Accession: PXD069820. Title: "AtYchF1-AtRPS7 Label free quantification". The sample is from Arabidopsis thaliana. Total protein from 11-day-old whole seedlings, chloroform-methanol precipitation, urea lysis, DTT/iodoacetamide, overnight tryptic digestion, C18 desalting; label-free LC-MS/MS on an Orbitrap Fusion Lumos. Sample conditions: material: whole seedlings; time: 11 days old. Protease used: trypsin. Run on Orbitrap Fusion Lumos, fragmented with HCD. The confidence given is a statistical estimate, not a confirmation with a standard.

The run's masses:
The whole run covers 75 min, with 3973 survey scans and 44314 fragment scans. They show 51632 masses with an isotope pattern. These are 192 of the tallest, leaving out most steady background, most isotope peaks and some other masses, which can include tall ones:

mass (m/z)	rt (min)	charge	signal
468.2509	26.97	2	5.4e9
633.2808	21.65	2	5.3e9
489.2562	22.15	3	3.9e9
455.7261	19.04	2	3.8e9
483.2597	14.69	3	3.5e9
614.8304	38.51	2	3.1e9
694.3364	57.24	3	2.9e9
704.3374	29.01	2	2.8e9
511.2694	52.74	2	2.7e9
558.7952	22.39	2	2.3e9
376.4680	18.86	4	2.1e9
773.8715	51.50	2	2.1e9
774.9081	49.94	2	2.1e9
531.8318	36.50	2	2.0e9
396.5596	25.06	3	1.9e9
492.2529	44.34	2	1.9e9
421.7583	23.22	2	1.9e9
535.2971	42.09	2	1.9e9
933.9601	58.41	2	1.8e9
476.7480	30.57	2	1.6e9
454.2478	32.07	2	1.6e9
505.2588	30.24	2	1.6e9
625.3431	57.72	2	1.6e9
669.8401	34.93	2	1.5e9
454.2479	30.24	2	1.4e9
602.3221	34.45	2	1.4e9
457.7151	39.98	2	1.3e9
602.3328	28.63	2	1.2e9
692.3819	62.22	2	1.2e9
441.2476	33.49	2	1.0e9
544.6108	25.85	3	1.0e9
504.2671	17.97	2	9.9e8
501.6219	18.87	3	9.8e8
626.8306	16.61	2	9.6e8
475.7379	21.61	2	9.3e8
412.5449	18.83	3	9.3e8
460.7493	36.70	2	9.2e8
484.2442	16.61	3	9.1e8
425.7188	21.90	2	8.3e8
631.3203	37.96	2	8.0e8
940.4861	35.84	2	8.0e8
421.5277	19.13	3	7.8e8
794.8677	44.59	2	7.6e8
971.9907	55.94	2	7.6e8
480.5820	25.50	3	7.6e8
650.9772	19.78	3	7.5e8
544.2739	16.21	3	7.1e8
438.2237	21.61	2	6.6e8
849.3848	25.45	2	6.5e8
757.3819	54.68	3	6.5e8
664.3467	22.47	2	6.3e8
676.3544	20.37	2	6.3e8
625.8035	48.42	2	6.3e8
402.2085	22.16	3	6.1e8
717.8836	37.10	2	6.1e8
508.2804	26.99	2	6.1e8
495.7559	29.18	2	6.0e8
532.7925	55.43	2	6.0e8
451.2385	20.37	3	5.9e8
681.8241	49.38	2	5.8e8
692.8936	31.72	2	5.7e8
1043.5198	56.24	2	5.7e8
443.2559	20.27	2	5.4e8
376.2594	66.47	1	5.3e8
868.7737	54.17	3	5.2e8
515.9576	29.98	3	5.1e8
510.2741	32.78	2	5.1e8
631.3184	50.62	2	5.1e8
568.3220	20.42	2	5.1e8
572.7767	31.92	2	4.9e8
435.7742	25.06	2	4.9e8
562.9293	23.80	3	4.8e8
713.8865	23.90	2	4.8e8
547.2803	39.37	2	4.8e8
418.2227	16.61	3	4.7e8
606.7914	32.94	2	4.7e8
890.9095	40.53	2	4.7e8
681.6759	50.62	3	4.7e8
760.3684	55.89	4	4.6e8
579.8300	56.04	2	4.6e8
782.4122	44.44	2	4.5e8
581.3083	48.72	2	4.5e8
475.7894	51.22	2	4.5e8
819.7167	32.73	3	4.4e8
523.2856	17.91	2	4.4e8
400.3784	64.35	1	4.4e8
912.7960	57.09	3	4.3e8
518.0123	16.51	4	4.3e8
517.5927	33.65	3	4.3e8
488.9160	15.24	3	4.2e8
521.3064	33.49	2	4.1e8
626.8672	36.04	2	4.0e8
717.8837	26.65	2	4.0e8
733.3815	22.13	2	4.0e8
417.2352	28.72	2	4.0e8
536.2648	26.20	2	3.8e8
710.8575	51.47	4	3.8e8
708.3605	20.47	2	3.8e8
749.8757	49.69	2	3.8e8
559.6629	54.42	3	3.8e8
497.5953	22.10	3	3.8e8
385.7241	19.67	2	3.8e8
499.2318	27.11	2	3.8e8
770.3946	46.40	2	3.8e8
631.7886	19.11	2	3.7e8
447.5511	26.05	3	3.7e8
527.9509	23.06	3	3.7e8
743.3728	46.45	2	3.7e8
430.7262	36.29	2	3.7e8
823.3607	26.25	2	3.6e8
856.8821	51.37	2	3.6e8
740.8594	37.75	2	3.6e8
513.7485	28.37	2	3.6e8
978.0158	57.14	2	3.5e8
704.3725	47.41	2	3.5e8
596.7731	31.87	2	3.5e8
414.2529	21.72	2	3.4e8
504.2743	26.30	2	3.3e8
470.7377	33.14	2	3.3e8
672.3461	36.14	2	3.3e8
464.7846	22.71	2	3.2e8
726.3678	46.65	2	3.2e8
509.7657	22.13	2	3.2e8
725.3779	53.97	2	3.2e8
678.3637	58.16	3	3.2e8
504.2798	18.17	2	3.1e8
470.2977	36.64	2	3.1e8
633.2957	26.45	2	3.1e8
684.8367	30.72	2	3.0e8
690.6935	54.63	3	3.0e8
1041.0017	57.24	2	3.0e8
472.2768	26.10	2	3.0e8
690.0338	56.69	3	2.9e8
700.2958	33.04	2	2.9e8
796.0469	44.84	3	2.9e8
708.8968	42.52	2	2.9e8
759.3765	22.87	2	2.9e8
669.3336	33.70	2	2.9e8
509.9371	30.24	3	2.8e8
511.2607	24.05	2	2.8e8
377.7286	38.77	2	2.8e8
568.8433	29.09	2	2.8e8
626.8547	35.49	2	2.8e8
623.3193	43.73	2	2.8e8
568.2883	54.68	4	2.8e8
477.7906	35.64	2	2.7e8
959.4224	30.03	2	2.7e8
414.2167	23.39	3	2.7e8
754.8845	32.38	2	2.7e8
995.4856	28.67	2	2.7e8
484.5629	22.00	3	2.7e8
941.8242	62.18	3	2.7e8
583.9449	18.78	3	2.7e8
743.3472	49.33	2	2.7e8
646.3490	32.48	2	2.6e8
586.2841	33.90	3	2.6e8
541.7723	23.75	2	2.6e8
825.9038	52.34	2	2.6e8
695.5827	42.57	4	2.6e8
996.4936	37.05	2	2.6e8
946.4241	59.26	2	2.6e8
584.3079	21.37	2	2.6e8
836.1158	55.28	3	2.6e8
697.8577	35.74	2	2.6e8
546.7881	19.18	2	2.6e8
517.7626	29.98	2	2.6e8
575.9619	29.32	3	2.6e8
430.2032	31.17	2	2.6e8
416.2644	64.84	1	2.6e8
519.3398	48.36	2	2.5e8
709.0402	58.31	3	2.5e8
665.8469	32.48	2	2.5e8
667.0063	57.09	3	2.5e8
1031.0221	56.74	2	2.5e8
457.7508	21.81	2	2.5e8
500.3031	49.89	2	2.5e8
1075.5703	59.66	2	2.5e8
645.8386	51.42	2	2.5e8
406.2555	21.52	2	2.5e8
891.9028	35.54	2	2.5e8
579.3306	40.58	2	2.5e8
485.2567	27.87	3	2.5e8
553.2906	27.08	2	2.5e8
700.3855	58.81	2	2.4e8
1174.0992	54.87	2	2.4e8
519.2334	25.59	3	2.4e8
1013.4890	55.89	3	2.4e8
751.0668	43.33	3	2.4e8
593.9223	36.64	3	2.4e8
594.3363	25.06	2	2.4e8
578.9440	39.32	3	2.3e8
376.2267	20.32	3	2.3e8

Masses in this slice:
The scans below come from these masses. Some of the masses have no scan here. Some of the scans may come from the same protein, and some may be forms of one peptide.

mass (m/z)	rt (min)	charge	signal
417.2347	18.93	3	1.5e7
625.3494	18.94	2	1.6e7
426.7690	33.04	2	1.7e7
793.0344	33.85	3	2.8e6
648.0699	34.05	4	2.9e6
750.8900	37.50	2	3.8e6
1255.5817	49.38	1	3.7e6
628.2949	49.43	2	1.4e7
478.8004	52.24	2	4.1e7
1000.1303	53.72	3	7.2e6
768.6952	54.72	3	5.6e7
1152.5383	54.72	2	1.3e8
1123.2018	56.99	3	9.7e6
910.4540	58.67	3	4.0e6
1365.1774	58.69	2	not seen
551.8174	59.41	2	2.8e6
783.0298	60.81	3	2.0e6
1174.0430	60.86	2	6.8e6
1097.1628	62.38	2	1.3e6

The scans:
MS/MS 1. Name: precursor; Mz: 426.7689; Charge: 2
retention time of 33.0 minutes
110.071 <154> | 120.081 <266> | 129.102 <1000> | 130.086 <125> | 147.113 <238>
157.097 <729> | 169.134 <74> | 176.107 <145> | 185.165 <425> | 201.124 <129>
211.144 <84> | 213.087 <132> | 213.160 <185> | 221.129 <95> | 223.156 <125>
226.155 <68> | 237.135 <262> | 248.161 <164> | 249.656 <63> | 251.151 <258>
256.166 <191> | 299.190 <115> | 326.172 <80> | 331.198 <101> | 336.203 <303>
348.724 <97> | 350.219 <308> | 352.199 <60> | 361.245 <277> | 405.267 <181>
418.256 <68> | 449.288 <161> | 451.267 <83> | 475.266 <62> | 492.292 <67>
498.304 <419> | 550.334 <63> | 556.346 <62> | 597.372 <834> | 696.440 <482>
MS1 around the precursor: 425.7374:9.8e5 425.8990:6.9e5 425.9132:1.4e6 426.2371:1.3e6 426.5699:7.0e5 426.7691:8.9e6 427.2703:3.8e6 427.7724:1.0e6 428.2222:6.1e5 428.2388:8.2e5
Suggested sequence: (+43.01)-LVVHITK
Estimated probability: 85%
Source protein: Ribulose bisphosphate carboxylase/oxygenase activase, chloroplastic (RCA, P10896)
Annotation: 147.11 is y1+ | 248.16 is y2+ | 361.25 is y3+ | 498.30 is y4+ | 249.66 is y4++ | 597.37 is y5+ | 299.19 is y5++ | 696.44 is y6+ | 348.72 is y6++ | 157.10 is b1+ | 256.17 is b2+ | 492.29 is b4+ | 130.09 is y1-NH3+ | 129.10 is a1+ | 418.26 is precursor-NH3++ | 223.16 is internal HI-CO | 237.14 is internal VH | 251.15 is internal HI | 336.20 is internal VVH | 350.22 is internal VHI | 352.20 is internal HIT | 449.29 is internal VVHI | 451.27 is internal VHIT | 110.07 is immonium H

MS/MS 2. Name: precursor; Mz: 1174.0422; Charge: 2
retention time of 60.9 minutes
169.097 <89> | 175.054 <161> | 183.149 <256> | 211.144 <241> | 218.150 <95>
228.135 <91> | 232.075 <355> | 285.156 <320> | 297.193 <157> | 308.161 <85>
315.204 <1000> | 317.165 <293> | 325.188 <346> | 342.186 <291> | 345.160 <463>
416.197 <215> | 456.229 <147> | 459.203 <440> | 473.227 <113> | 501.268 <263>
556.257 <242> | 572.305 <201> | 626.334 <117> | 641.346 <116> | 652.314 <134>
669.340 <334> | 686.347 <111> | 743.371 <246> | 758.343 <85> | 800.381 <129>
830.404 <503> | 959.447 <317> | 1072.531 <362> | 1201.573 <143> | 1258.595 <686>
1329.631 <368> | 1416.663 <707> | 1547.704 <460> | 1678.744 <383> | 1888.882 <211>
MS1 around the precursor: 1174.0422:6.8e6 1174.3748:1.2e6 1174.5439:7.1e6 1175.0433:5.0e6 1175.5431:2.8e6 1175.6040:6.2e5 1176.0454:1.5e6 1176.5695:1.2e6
Suggested sequence: (+43.01)-MGINPIMMSAGELESGNAGEPAK
Estimated probability: 90%
Source protein: Ribulose bisphosphate carboxylase/oxygenase activase, chloroplastic (RCA, P10896)
Annotation: 218.15 is y2+ | 315.20 is y3+ | 501.27 is y5+ | 572.31 is y6+ | 686.35 is y7+ | 743.37 is y8+ | 830.40 is y9+ | 959.45 is y10+ | 1072.53 is y11+ | 1201.57 is y12+ | 1258.60 is y13+ | 1329.63 is y14+ | 1416.66 is y15+ | 1547.70 is y16+ | 1678.74 is y17+ | 1888.88 is y19+ | 175.05 is b1+ | 232.08 is b2+ | 345.16 is b3+ | 459.20 is b4+ | 556.26 is b5+ | 669.34 is b6+ | 800.38 is b7+ | 297.19 is y3-H2O+ | 652.31 is b6-NH3+ | 317.17 is a3+ | 641.35 is a6+ | 169.10 is internal PA | 183.15 is internal PI-CO | 211.14 is internal PI | 228.14 is internal IN | 285.16 is internal GIN | 325.19 is internal INP | 342.19 is internal PIM | 456.23 is internal NPIM | 473.23 is internal PIMM

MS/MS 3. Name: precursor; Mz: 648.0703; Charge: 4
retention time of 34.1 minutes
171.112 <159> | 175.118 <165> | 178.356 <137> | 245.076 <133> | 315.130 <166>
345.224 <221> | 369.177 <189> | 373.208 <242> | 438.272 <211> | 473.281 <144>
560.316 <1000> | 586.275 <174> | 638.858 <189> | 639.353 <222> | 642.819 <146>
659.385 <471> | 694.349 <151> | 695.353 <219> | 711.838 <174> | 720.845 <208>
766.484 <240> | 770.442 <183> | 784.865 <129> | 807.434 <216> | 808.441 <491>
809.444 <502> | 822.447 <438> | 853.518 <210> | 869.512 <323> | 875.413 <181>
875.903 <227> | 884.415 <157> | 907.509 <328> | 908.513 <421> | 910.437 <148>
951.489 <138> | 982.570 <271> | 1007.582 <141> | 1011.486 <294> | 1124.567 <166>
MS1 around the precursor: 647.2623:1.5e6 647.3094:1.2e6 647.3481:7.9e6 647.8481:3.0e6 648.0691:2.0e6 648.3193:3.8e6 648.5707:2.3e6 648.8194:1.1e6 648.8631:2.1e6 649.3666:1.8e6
Suggested sequence: QAPMGTGTHHAVLSSYEYVSQGLR
Estimated probability: 90%
Source protein: Ribulose bisphosphate carboxylase/oxygenase activase, chloroplastic (RCA, P10896)
Annotation: 175.12 is y1+ | 345.22 is y3+ | 473.28 is y4+ | 560.32 is y5+ | 659.39 is y6+ | 822.45 is y7+ | 951.49 is y8+ | 884.42 is b17++ | 642.82 is b13-NH3++ | 875.41 is b17-H2O++ | 875.90 is b17-NH3++

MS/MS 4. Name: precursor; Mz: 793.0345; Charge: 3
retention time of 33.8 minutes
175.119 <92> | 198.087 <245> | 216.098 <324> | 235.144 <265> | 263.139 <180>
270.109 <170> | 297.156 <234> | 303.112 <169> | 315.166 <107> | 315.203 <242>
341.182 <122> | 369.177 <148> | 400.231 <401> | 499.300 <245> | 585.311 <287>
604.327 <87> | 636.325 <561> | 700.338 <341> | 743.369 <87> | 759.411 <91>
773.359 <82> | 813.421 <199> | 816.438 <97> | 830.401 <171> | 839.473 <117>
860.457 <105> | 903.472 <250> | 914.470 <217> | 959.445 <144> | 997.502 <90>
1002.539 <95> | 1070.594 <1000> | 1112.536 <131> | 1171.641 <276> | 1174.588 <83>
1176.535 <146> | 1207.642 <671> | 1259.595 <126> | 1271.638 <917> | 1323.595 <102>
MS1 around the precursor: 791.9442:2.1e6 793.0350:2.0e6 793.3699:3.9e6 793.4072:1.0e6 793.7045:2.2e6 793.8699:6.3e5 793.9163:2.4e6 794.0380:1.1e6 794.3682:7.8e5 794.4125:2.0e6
Suggested sequence: (+57.02)-MGINPIMM(+15.99)SAGELESGNAGEPAK
Estimated probability: 15%
Alternative assignments: (+57.02)-MGINPIM(+15.99)MSAGELESGNAGEPAK - 10%
The site of the modification is ambiguous.
Source protein: Ribulose bisphosphate carboxylase/oxygenase activase, chloroplastic (RCA, P10896), if the peptide is right
Annotation for the leading candidate: 315.20 is y3+ | 743.37 is y8+ | 830.40 is y9+ | 959.45 is y10+

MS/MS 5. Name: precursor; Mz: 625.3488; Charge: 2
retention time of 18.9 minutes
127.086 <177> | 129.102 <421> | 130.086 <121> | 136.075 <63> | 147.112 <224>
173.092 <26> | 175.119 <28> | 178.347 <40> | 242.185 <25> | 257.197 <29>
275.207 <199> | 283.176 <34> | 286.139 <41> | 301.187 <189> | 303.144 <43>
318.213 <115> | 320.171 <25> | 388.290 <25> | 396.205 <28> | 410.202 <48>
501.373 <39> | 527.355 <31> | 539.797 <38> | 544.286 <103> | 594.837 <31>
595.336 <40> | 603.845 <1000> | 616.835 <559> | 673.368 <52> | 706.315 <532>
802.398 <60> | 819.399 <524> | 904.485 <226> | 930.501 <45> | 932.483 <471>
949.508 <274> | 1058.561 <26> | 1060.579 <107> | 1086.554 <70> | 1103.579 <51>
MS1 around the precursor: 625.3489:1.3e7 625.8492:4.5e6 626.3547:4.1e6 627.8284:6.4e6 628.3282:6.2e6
Suggested sequence: YREAADLIK(+43.01)K
Estimated probability: 90%
Source protein: Ribulose bisphosphate carboxylase/oxygenase activase, chloroplastic (RCA, P10896)
Annotation: 147.11 is y1+ | 318.21 is y2+ | 320.17 is b2+ | 706.32 is b6+ | 819.40 is b7+ | 410.20 is b7++ | 932.48 is b8+ | 1103.58 is b9+ | 129.10 is y1-H2O+ | 130.09 is y1-NH3+ | 301.19 is y2-NH3+ | 527.36 is y4-NH3+ | 303.14 is b2-NH3+ | 1086.55 is b9-NH3+ | 904.49 is a8+ | 616.84 is precursor-NH3++ | 136.08 is immonium Y

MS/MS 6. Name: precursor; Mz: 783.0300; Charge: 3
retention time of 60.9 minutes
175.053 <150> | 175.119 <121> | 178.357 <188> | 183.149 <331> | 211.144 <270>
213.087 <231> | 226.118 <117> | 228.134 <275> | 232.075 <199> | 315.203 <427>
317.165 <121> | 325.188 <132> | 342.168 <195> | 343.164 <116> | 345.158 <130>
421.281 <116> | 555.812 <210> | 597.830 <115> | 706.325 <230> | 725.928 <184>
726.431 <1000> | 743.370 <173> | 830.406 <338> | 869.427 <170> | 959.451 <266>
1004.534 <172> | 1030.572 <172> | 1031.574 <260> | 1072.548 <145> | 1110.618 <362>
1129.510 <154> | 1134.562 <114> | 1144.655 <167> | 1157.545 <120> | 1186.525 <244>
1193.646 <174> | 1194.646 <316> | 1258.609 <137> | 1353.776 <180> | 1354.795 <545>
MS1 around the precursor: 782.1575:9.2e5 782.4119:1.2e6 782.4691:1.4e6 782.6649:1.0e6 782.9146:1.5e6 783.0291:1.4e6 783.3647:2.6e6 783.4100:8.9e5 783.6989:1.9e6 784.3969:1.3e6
Suggested sequence: (+43.01)-MGINPIMMSAGELESGNAGEPAK
Estimated probability: 40%
Source protein: Ribulose bisphosphate carboxylase/oxygenase activase, chloroplastic (RCA, P10896), if the peptide is right
Annotation: 315.20 is y3+ | 743.37 is y8+ | 830.41 is y9+ | 959.45 is y10+ | 1072.55 is y11+ | 1258.61 is y13+ | 175.05 is b1+ | 232.08 is b2+ | 345.16 is b3+ | 317.17 is a3+ | 325.19 is internal INP

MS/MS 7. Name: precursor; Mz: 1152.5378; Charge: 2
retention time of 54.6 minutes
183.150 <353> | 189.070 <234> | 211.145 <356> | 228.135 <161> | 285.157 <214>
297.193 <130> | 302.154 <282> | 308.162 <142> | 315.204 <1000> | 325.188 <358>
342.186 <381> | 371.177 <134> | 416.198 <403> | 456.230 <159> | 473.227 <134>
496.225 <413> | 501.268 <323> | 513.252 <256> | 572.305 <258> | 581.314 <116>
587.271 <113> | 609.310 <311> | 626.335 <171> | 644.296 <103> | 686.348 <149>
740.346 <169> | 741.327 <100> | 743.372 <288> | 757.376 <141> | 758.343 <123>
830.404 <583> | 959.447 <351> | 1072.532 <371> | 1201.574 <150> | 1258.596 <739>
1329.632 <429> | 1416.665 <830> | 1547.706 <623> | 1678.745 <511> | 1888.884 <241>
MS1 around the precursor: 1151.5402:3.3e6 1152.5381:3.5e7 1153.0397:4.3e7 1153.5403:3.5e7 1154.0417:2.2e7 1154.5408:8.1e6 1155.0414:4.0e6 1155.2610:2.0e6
Against scan 2, the neutral mass is about 43.01 Da lighter. Shared peaks include that scan's y11+, y12+, y13+, y14+, y15+, y16+, y17+ and y19+. Moved by the same mass: that scan's b2+ to 189.07, b3+ to 302.15, b4+ to 416.20, b5+ to 513.25, b6+ to 626.34.
Suggested sequence: MGINPIMMSAGELESGNAGEPAK
Estimated probability: 99%
Source protein: Ribulose bisphosphate carboxylase/oxygenase activase, chloroplastic (RCA, P10896)
Annotation: 315.20 is y3+ | 501.27 is y5+ | 572.31 is y6+ | 686.35 is y7+ | 743.37 is y8+ | 830.40 is y9+ | 959.45 is y10+ | 1072.53 is y11+ | 1201.57 is y12+ | 1258.60 is y13+ | 1329.63 is y14+ | 1416.67 is y15+ | 1547.71 is y16+ | 1678.75 is y17+ | 1888.88 is y19+ | 189.07 is b2+ | 302.15 is b3+ | 416.20 is b4+ | 513.25 is b5+ | 626.34 is b6+ | 757.38 is b7+ | 297.19 is y3-H2O+ | 496.23 is b5-NH3+ | 609.31 is b6-NH3+ | 740.35 is b7-NH3+ | 183.15 is internal PI-CO | 211.15 is internal PI | 228.14 is internal IN | 285.16 is internal GIN | 325.19 is internal INP | 342.19 is internal PIM | 456.23 is internal NPIM | 473.23 is internal PIMM

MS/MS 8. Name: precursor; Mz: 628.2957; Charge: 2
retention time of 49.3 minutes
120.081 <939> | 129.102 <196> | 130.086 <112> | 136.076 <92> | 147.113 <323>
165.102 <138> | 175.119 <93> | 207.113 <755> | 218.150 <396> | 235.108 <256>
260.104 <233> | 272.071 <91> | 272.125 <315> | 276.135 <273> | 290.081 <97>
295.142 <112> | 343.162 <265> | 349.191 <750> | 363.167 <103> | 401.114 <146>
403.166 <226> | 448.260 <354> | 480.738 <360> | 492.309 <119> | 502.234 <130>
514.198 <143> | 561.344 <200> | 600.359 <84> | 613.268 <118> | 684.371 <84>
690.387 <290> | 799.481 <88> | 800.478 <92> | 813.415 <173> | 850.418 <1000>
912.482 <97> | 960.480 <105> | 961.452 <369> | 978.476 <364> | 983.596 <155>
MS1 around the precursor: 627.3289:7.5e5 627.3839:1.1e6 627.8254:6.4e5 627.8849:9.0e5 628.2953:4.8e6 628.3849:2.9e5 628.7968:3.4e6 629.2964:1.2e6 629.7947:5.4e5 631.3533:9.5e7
Suggested sequence: (+43.01)-SFQC(+57.02)ELVMAK
Estimated probability: 85%
Source protein: Ribulose bisphosphate carboxylase/oxygenase activase, chloroplastic (RCA, P10896)
Annotation: 147.11 is y1+ | 218.15 is y2+ | 349.19 is y3+ | 448.26 is y4+ | 561.34 is y5+ | 690.39 is y6+ | 850.42 is y7+ | 978.48 is y8+ | 129.10 is y1-H2O+ | 130.09 is y1-NH3+ | 961.45 is y8-NH3+ | 480.74 is y8-H2O++ | 260.10 is b2-H2O+ | 272.07 is internal C(+57.02)E-H2O | 276.14 is internal FQ | 290.08 is internal C(+57.02)E | 403.17 is internal C(+57.02)EL | 502.23 is internal C(+57.02)ELV | 120.08 is immonium F

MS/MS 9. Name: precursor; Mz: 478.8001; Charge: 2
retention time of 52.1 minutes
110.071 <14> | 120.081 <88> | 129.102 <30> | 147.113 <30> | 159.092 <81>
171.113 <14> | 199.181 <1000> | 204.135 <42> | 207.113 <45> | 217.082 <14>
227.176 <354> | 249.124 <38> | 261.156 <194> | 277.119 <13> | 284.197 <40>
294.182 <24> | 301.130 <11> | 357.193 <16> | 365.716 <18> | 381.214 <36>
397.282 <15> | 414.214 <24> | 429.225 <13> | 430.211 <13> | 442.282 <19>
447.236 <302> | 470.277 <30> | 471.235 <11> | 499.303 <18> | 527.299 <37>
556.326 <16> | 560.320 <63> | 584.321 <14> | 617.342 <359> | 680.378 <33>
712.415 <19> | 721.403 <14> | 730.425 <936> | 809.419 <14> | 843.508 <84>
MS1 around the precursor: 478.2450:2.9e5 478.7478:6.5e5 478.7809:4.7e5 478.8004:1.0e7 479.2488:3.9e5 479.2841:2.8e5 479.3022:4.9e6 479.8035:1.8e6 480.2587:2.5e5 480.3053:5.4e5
Suggested sequence: LILGIWGGK
Estimated probability: 99%
Source protein: Ribulose bisphosphate carboxylase/oxygenase activase, chloroplastic (RCA, P10896)
Annotation: 147.11 is y1+ | 204.14 is y2+ | 261.16 is y3+ | 447.24 is y4+ | 560.32 is y5+ | 617.34 is y6+ | 730.43 is y7+ | 365.72 is y7++ | 843.51 is y8+ | 227.18 is b2+ | 397.28 is b4+ | 129.10 is y1-H2O+ | 429.23 is y4-H2O+ | 430.21 is y4-NH3+ | 199.18 is a2+ | 171.11 is internal LG | 284.20 is internal ILG | 301.13 is internal WGG | 357.19 is internal GIW | 414.21 is internal GIWG | 470.28 is internal LGIW | 159.09 is immonium W

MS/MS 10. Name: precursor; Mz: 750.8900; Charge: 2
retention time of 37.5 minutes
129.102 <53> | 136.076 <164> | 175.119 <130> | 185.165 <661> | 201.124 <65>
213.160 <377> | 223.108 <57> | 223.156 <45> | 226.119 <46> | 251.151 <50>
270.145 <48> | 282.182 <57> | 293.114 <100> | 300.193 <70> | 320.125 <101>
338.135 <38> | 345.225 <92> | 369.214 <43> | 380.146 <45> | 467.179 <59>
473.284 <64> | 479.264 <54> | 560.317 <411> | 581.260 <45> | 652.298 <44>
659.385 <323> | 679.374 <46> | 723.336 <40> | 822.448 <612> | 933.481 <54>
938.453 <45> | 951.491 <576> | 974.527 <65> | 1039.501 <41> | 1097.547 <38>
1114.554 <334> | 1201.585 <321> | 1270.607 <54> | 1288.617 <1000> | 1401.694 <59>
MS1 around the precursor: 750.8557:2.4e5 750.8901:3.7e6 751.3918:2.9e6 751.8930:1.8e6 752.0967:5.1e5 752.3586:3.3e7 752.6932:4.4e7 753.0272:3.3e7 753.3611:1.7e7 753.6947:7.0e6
Against scan 3, the neutral mass is about 1088.49 Da lighter. Shared peaks include that scan's y1+, y3+, y4+, y5+, y6+, y7+ and y8+.
Suggested sequence: VLSSYEYVSQGLR
Estimated probability: 99%
Source protein: Ribulose bisphosphate carboxylase/oxygenase activase, chloroplastic (RCA, P10896)
Annotation: 175.12 is y1+ | 345.23 is y3+ | 473.28 is y4+ | 560.32 is y5+ | 659.39 is y6+ | 822.45 is y7+ | 951.49 is y8+ | 1114.55 is y9+ | 1201.59 is y10+ | 1288.62 is y11+ | 1401.69 is y12+ | 213.16 is b2+ | 300.19 is b3+ | 933.48 is y8-H2O+ | 1270.61 is y11-H2O+ | 282.18 is b3-H2O+ | 369.21 is b4-H2O+ | 185.17 is a2+ | 201.12 is internal LS | 293.11 is internal YE | 320.13 is internal SSY-H2O | 338.14 is internal SSY | 380.15 is internal SYE | 467.18 is internal SSYE | 136.08 is immonium Y

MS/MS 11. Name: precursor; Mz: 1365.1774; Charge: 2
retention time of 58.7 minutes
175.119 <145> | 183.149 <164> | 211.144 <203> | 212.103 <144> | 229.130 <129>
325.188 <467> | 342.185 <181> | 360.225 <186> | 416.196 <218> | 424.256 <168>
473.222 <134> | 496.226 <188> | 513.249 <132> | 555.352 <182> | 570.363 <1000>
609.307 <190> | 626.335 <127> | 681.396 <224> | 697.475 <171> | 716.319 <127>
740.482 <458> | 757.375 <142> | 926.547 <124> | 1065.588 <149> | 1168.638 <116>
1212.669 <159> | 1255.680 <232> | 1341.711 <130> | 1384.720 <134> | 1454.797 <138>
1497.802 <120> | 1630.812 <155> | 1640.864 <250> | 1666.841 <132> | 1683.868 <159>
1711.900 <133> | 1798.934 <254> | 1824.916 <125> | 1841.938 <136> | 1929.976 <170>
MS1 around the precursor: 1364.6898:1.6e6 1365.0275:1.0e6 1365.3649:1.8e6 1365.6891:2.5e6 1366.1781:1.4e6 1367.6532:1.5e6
Against scan 7, the neutral mass is about 425.28 Da heavier. Shared peaks include scan 7's b4+, b5+, b6+ and b7+. Moved by the same mass: that scan's y3+ to 740.48 (y6+ here), y5+ to 926.55 (y8+ here), y8+ to 1168.64 (y11+ here), y9+ to 1255.68 (y12+ here), y10+ to 1384.72 (y13+ here).
Suggested sequence: MGINPIMMSAGELESGNAGEPAK(+43.01)LIR
Estimated probability: 85%
Source protein: Ribulose bisphosphate carboxylase/oxygenase activase, chloroplastic (RCA, P10896)
Annotation: 175.12 is y1+ | 740.48 is y6+ | 926.55 is y8+ | 1168.64 is y11+ | 1255.68 is y12+ | 1384.72 is y13+ | 1497.80 is y14+ | 1683.87 is y16+ | 1841.94 is y18+ | 416.20 is b4+ | 513.25 is b5+ | 626.34 is b6+ | 757.38 is b7+ | 1666.84 is y16-NH3+ | 1824.92 is y18-NH3+ | 496.23 is b5-NH3+ | 609.31 is b6-NH3+ | 325.19 is internal INP | 342.19 is internal PIM | 473.22 is internal PIMM

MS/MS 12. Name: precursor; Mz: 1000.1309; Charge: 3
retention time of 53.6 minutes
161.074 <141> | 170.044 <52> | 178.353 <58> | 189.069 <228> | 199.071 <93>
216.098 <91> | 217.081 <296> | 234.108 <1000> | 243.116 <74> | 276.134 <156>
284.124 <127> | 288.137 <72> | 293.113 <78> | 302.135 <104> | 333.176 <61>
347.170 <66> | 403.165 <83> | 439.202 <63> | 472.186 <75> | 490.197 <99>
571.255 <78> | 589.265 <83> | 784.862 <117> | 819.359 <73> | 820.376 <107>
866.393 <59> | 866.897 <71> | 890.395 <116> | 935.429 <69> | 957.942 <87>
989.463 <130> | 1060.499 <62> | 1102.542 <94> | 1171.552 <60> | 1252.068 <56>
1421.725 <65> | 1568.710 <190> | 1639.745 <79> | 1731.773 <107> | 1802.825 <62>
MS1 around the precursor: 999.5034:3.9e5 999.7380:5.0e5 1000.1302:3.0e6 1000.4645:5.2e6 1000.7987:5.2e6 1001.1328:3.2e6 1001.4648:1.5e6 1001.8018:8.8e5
Suggested sequence: GMVDSVFQAPMGTGTHHAVLSSYEYVSQ
Estimated probability: 90%
Source protein: Ribulose bisphosphate carboxylase/oxygenase activase, chloroplastic (RCA, P10896)
Annotation: 234.11 is y2+ | 333.18 is y3+ | 189.07 is b2+ | 288.14 is b3+ | 403.17 is b4+ | 490.20 is b5+ | 589.27 is b6+ | 935.43 is b9+ | 1252.07 is b24++ | 216.10 is y2-H2O+ | 217.08 is y2-NH3+ | 472.19 is b5-H2O+ | 571.26 is b6-H2O+ | 161.07 is a2+ | 276.13 is internal FQ | 284.12 is internal VDS-H2O | 293.11 is internal YE | 302.14 is internal VDS | 347.17 is internal FQA

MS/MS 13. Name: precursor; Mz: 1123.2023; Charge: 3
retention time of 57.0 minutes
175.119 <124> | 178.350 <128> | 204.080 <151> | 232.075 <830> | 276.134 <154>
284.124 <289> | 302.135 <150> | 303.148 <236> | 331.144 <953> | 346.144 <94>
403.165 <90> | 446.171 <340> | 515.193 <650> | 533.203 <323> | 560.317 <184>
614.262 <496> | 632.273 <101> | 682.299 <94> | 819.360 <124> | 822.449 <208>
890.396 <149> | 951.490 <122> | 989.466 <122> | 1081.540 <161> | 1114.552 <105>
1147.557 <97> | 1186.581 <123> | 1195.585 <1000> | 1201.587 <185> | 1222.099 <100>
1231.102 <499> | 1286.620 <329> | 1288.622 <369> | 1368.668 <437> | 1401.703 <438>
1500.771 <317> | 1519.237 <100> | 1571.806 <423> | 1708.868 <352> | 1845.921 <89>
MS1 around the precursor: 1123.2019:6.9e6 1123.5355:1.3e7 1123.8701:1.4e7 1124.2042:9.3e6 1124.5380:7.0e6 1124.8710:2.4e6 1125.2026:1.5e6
Against scan 3, the neutral mass is about 778.33 Da heavier. Recurring here: scan 3's y1+, y5+, y7+ and y8+.
Suggested sequence: (+43.01)-GMVDSVFQAPMGTGTHHAVLSSYEYVSQGLR
Estimated probability: 90%
Source protein: Ribulose bisphosphate carboxylase/oxygenase activase, chloroplastic (RCA, P10896)
Annotation: 175.12 is y1+ | 560.32 is y5+ | 822.45 is y7+ | 951.49 is y8+ | 1114.55 is y9+ | 1201.59 is y10+ | 1288.62 is y11+ | 1401.70 is y12+ | 1500.77 is y13+ | 1571.81 is y14+ | 1708.87 is y15+ | 1845.92 is y16+ | 1081.54 is y20++ | 1195.59 is y22++ | 1231.10 is y23++ | 1368.67 is y25++ | 1519.24 is y28++ | 232.08 is b2+ | 331.14 is b3+ | 446.17 is b4+ | 533.20 is b5+ | 632.27 is b6+ | 1186.58 is y22-H2O++ | 1222.10 is y23-H2O++ | 1286.62 is y24-NH3++ | 515.19 is b5-H2O+ | 614.26 is b6-H2O+ | 204.08 is a2+ | 303.15 is a3+ | 276.13 is internal FQ | 284.12 is internal VDS-H2O | 302.14 is internal VDS | 346.14 is internal MVD

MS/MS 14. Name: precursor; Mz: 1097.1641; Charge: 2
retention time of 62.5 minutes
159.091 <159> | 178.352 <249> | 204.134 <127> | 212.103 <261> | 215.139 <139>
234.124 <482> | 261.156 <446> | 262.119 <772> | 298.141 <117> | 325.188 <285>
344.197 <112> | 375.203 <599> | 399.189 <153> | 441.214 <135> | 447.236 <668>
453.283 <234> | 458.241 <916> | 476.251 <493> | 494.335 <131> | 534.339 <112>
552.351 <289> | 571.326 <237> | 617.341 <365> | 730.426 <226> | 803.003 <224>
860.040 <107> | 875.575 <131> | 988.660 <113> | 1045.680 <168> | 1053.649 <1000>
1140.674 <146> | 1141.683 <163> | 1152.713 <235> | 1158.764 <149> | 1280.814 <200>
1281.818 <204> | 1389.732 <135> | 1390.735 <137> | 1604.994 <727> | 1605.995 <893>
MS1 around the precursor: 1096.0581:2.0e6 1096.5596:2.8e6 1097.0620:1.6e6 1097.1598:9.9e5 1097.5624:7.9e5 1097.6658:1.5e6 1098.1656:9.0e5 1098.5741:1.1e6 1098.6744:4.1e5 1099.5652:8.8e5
Relative to scan 9, the neutral mass is about 1236.73 Da heavier. Shared peaks include scan 9's y2+, y3+, y4+, y6+ and y7+.
Suggested sequence: NFLTLPNIKVPLILGIWGGK
Estimated probability: 99%
Source protein: Ribulose bisphosphate carboxylase/oxygenase activase, chloroplastic (RCA, P10896)
Annotation: 204.13 is y2+ | 261.16 is y3+ | 447.24 is y4+ | 617.34 is y6+ | 730.43 is y7+ | 1053.65 is y10+ | 1152.71 is y11+ | 1280.81 is y12+ | 1604.99 is y15+ | 803.00 is y15++ | 262.12 is b2+ | 375.20 is b3+ | 476.25 is b4+ | 1140.67 is b10+ | 458.24 is b4-H2O+ | 571.33 is b5-H2O+ | 234.12 is a2+ | 212.10 is internal PN | 215.14 is internal LT | 325.19 is internal LPN | 453.28 is internal PNIK | 494.34 is internal PLILG | 552.35 is internal PNIKV | 159.09 is immonium W | 1141.68 is b10+ isotope | 1281.82 is y12+ isotope | 1606.00 is y15+ isotope

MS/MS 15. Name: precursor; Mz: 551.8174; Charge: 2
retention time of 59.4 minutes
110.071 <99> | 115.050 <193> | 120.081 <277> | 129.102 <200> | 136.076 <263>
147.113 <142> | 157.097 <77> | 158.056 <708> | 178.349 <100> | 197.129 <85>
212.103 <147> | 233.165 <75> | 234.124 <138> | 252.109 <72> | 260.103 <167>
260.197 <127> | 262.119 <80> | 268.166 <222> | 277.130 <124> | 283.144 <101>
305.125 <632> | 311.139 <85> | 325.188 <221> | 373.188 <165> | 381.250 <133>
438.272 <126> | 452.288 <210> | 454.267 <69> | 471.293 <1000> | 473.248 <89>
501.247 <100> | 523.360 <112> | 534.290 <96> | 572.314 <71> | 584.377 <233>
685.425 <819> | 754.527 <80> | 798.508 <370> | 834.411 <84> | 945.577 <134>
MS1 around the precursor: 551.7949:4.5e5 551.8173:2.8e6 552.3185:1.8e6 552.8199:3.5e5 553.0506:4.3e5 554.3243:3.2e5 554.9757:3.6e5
Suggested sequence: (+43.01)-NFLTLPNIK
Estimated probability: 90%
Source protein: Ribulose bisphosphate carboxylase/oxygenase activase, chloroplastic (RCA, P10896)
Annotation: 147.11 is y1+ | 260.20 is y2+ | 471.29 is y4+ | 584.38 is y5+ | 685.43 is y6+ | 798.51 is y7+ | 945.58 is y8+ | 158.06 is b1+ | 305.13 is b2+ | 129.10 is y1-H2O+ | 454.27 is y4-NH3+ | 501.25 is b4-H2O+ | 277.13 is a2+ | 212.10 is internal PN | 325.19 is internal LPN | 438.27 is internal LPNI | 120.08 is immonium F

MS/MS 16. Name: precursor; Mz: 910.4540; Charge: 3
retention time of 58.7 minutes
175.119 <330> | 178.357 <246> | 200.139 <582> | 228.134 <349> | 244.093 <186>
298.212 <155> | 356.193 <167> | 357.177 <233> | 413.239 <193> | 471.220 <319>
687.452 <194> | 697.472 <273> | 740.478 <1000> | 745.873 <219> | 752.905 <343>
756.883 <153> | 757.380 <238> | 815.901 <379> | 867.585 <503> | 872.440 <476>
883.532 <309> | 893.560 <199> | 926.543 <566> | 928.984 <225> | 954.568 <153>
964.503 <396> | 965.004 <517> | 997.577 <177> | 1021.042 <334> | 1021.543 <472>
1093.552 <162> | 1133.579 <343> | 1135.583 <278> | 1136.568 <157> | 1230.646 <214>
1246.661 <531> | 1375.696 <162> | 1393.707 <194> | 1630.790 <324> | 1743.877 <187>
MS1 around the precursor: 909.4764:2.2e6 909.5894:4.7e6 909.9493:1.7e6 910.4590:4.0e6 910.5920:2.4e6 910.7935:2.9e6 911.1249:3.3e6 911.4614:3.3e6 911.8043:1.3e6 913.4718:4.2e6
Suggested sequence: MGINPIMMSAGELESGNAGEPAK(+43.01)LIR
Estimated probability: 40%
Source protein: Ribulose bisphosphate carboxylase/oxygenase activase, chloroplastic (RCA, P10896), if the peptide is right
Annotation: 175.12 is y1+ | 740.48 is y6+ | 926.54 is y8+ | 997.58 is y9+ | 757.38 is b7+

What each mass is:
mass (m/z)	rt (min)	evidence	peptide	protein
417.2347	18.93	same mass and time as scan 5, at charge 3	YREAADLIK(+43.01)K	RCA
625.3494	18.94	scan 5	YREAADLIK(+43.01)K	RCA
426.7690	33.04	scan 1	(+43.01)-LVVHITK	RCA
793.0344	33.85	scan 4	(+57.02)-MGINPIMM(+15.99)SAGELESGNAGEPAK (only a guess)	RCA, if the peptide is right
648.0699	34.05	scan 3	QAPMGTGTHHAVLSSYEYVSQGLR	RCA
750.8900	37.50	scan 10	VLSSYEYVSQGLR	RCA
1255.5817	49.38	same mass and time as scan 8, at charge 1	(+43.01)-SFQC(+57.02)ELVMAK	RCA
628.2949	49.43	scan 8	(+43.01)-SFQC(+57.02)ELVMAK	RCA
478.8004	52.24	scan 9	LILGIWGGK	RCA
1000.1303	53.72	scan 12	GMVDSVFQAPMGTGTHHAVLSSYEYVSQ	RCA
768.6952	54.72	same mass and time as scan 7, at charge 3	MGINPIMMSAGELESGNAGEPAK	RCA
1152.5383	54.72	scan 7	MGINPIMMSAGELESGNAGEPAK	RCA
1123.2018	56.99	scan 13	(+43.01)-GMVDSVFQAPMGTGTHHAVLSSYEYVSQGLR	RCA
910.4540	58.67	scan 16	MGINPIMMSAGELESGNAGEPAK(+43.01)LIR (only a guess)	RCA, if the peptide is right
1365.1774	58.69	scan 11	MGINPIMMSAGELESGNAGEPAK(+43.01)LIR	RCA
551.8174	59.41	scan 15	(+43.01)-NFLTLPNIK	RCA
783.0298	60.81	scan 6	(+43.01)-MGINPIMMSAGELESGNAGEPAK (only a guess)	RCA, if the peptide is right
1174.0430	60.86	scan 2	(+43.01)-MGINPIMMSAGELESGNAGEPAK	RCA
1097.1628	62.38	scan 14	NFLTLPNIKVPLILGIWGGK	RCA

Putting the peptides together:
- Scans 1, 2, 3, 5, 7, 8, 9, 10, 11, 12, 13, 14 and 15: 12 peptides of Ribulose bisphosphate carboxylase/oxygenase activase, chloroplastic (RCA, P10896). These scans cover residues 90-120, 141-167, 172-207 and 210-219 of its 474 residues. Scans 4, 6 and 16 may belong here too.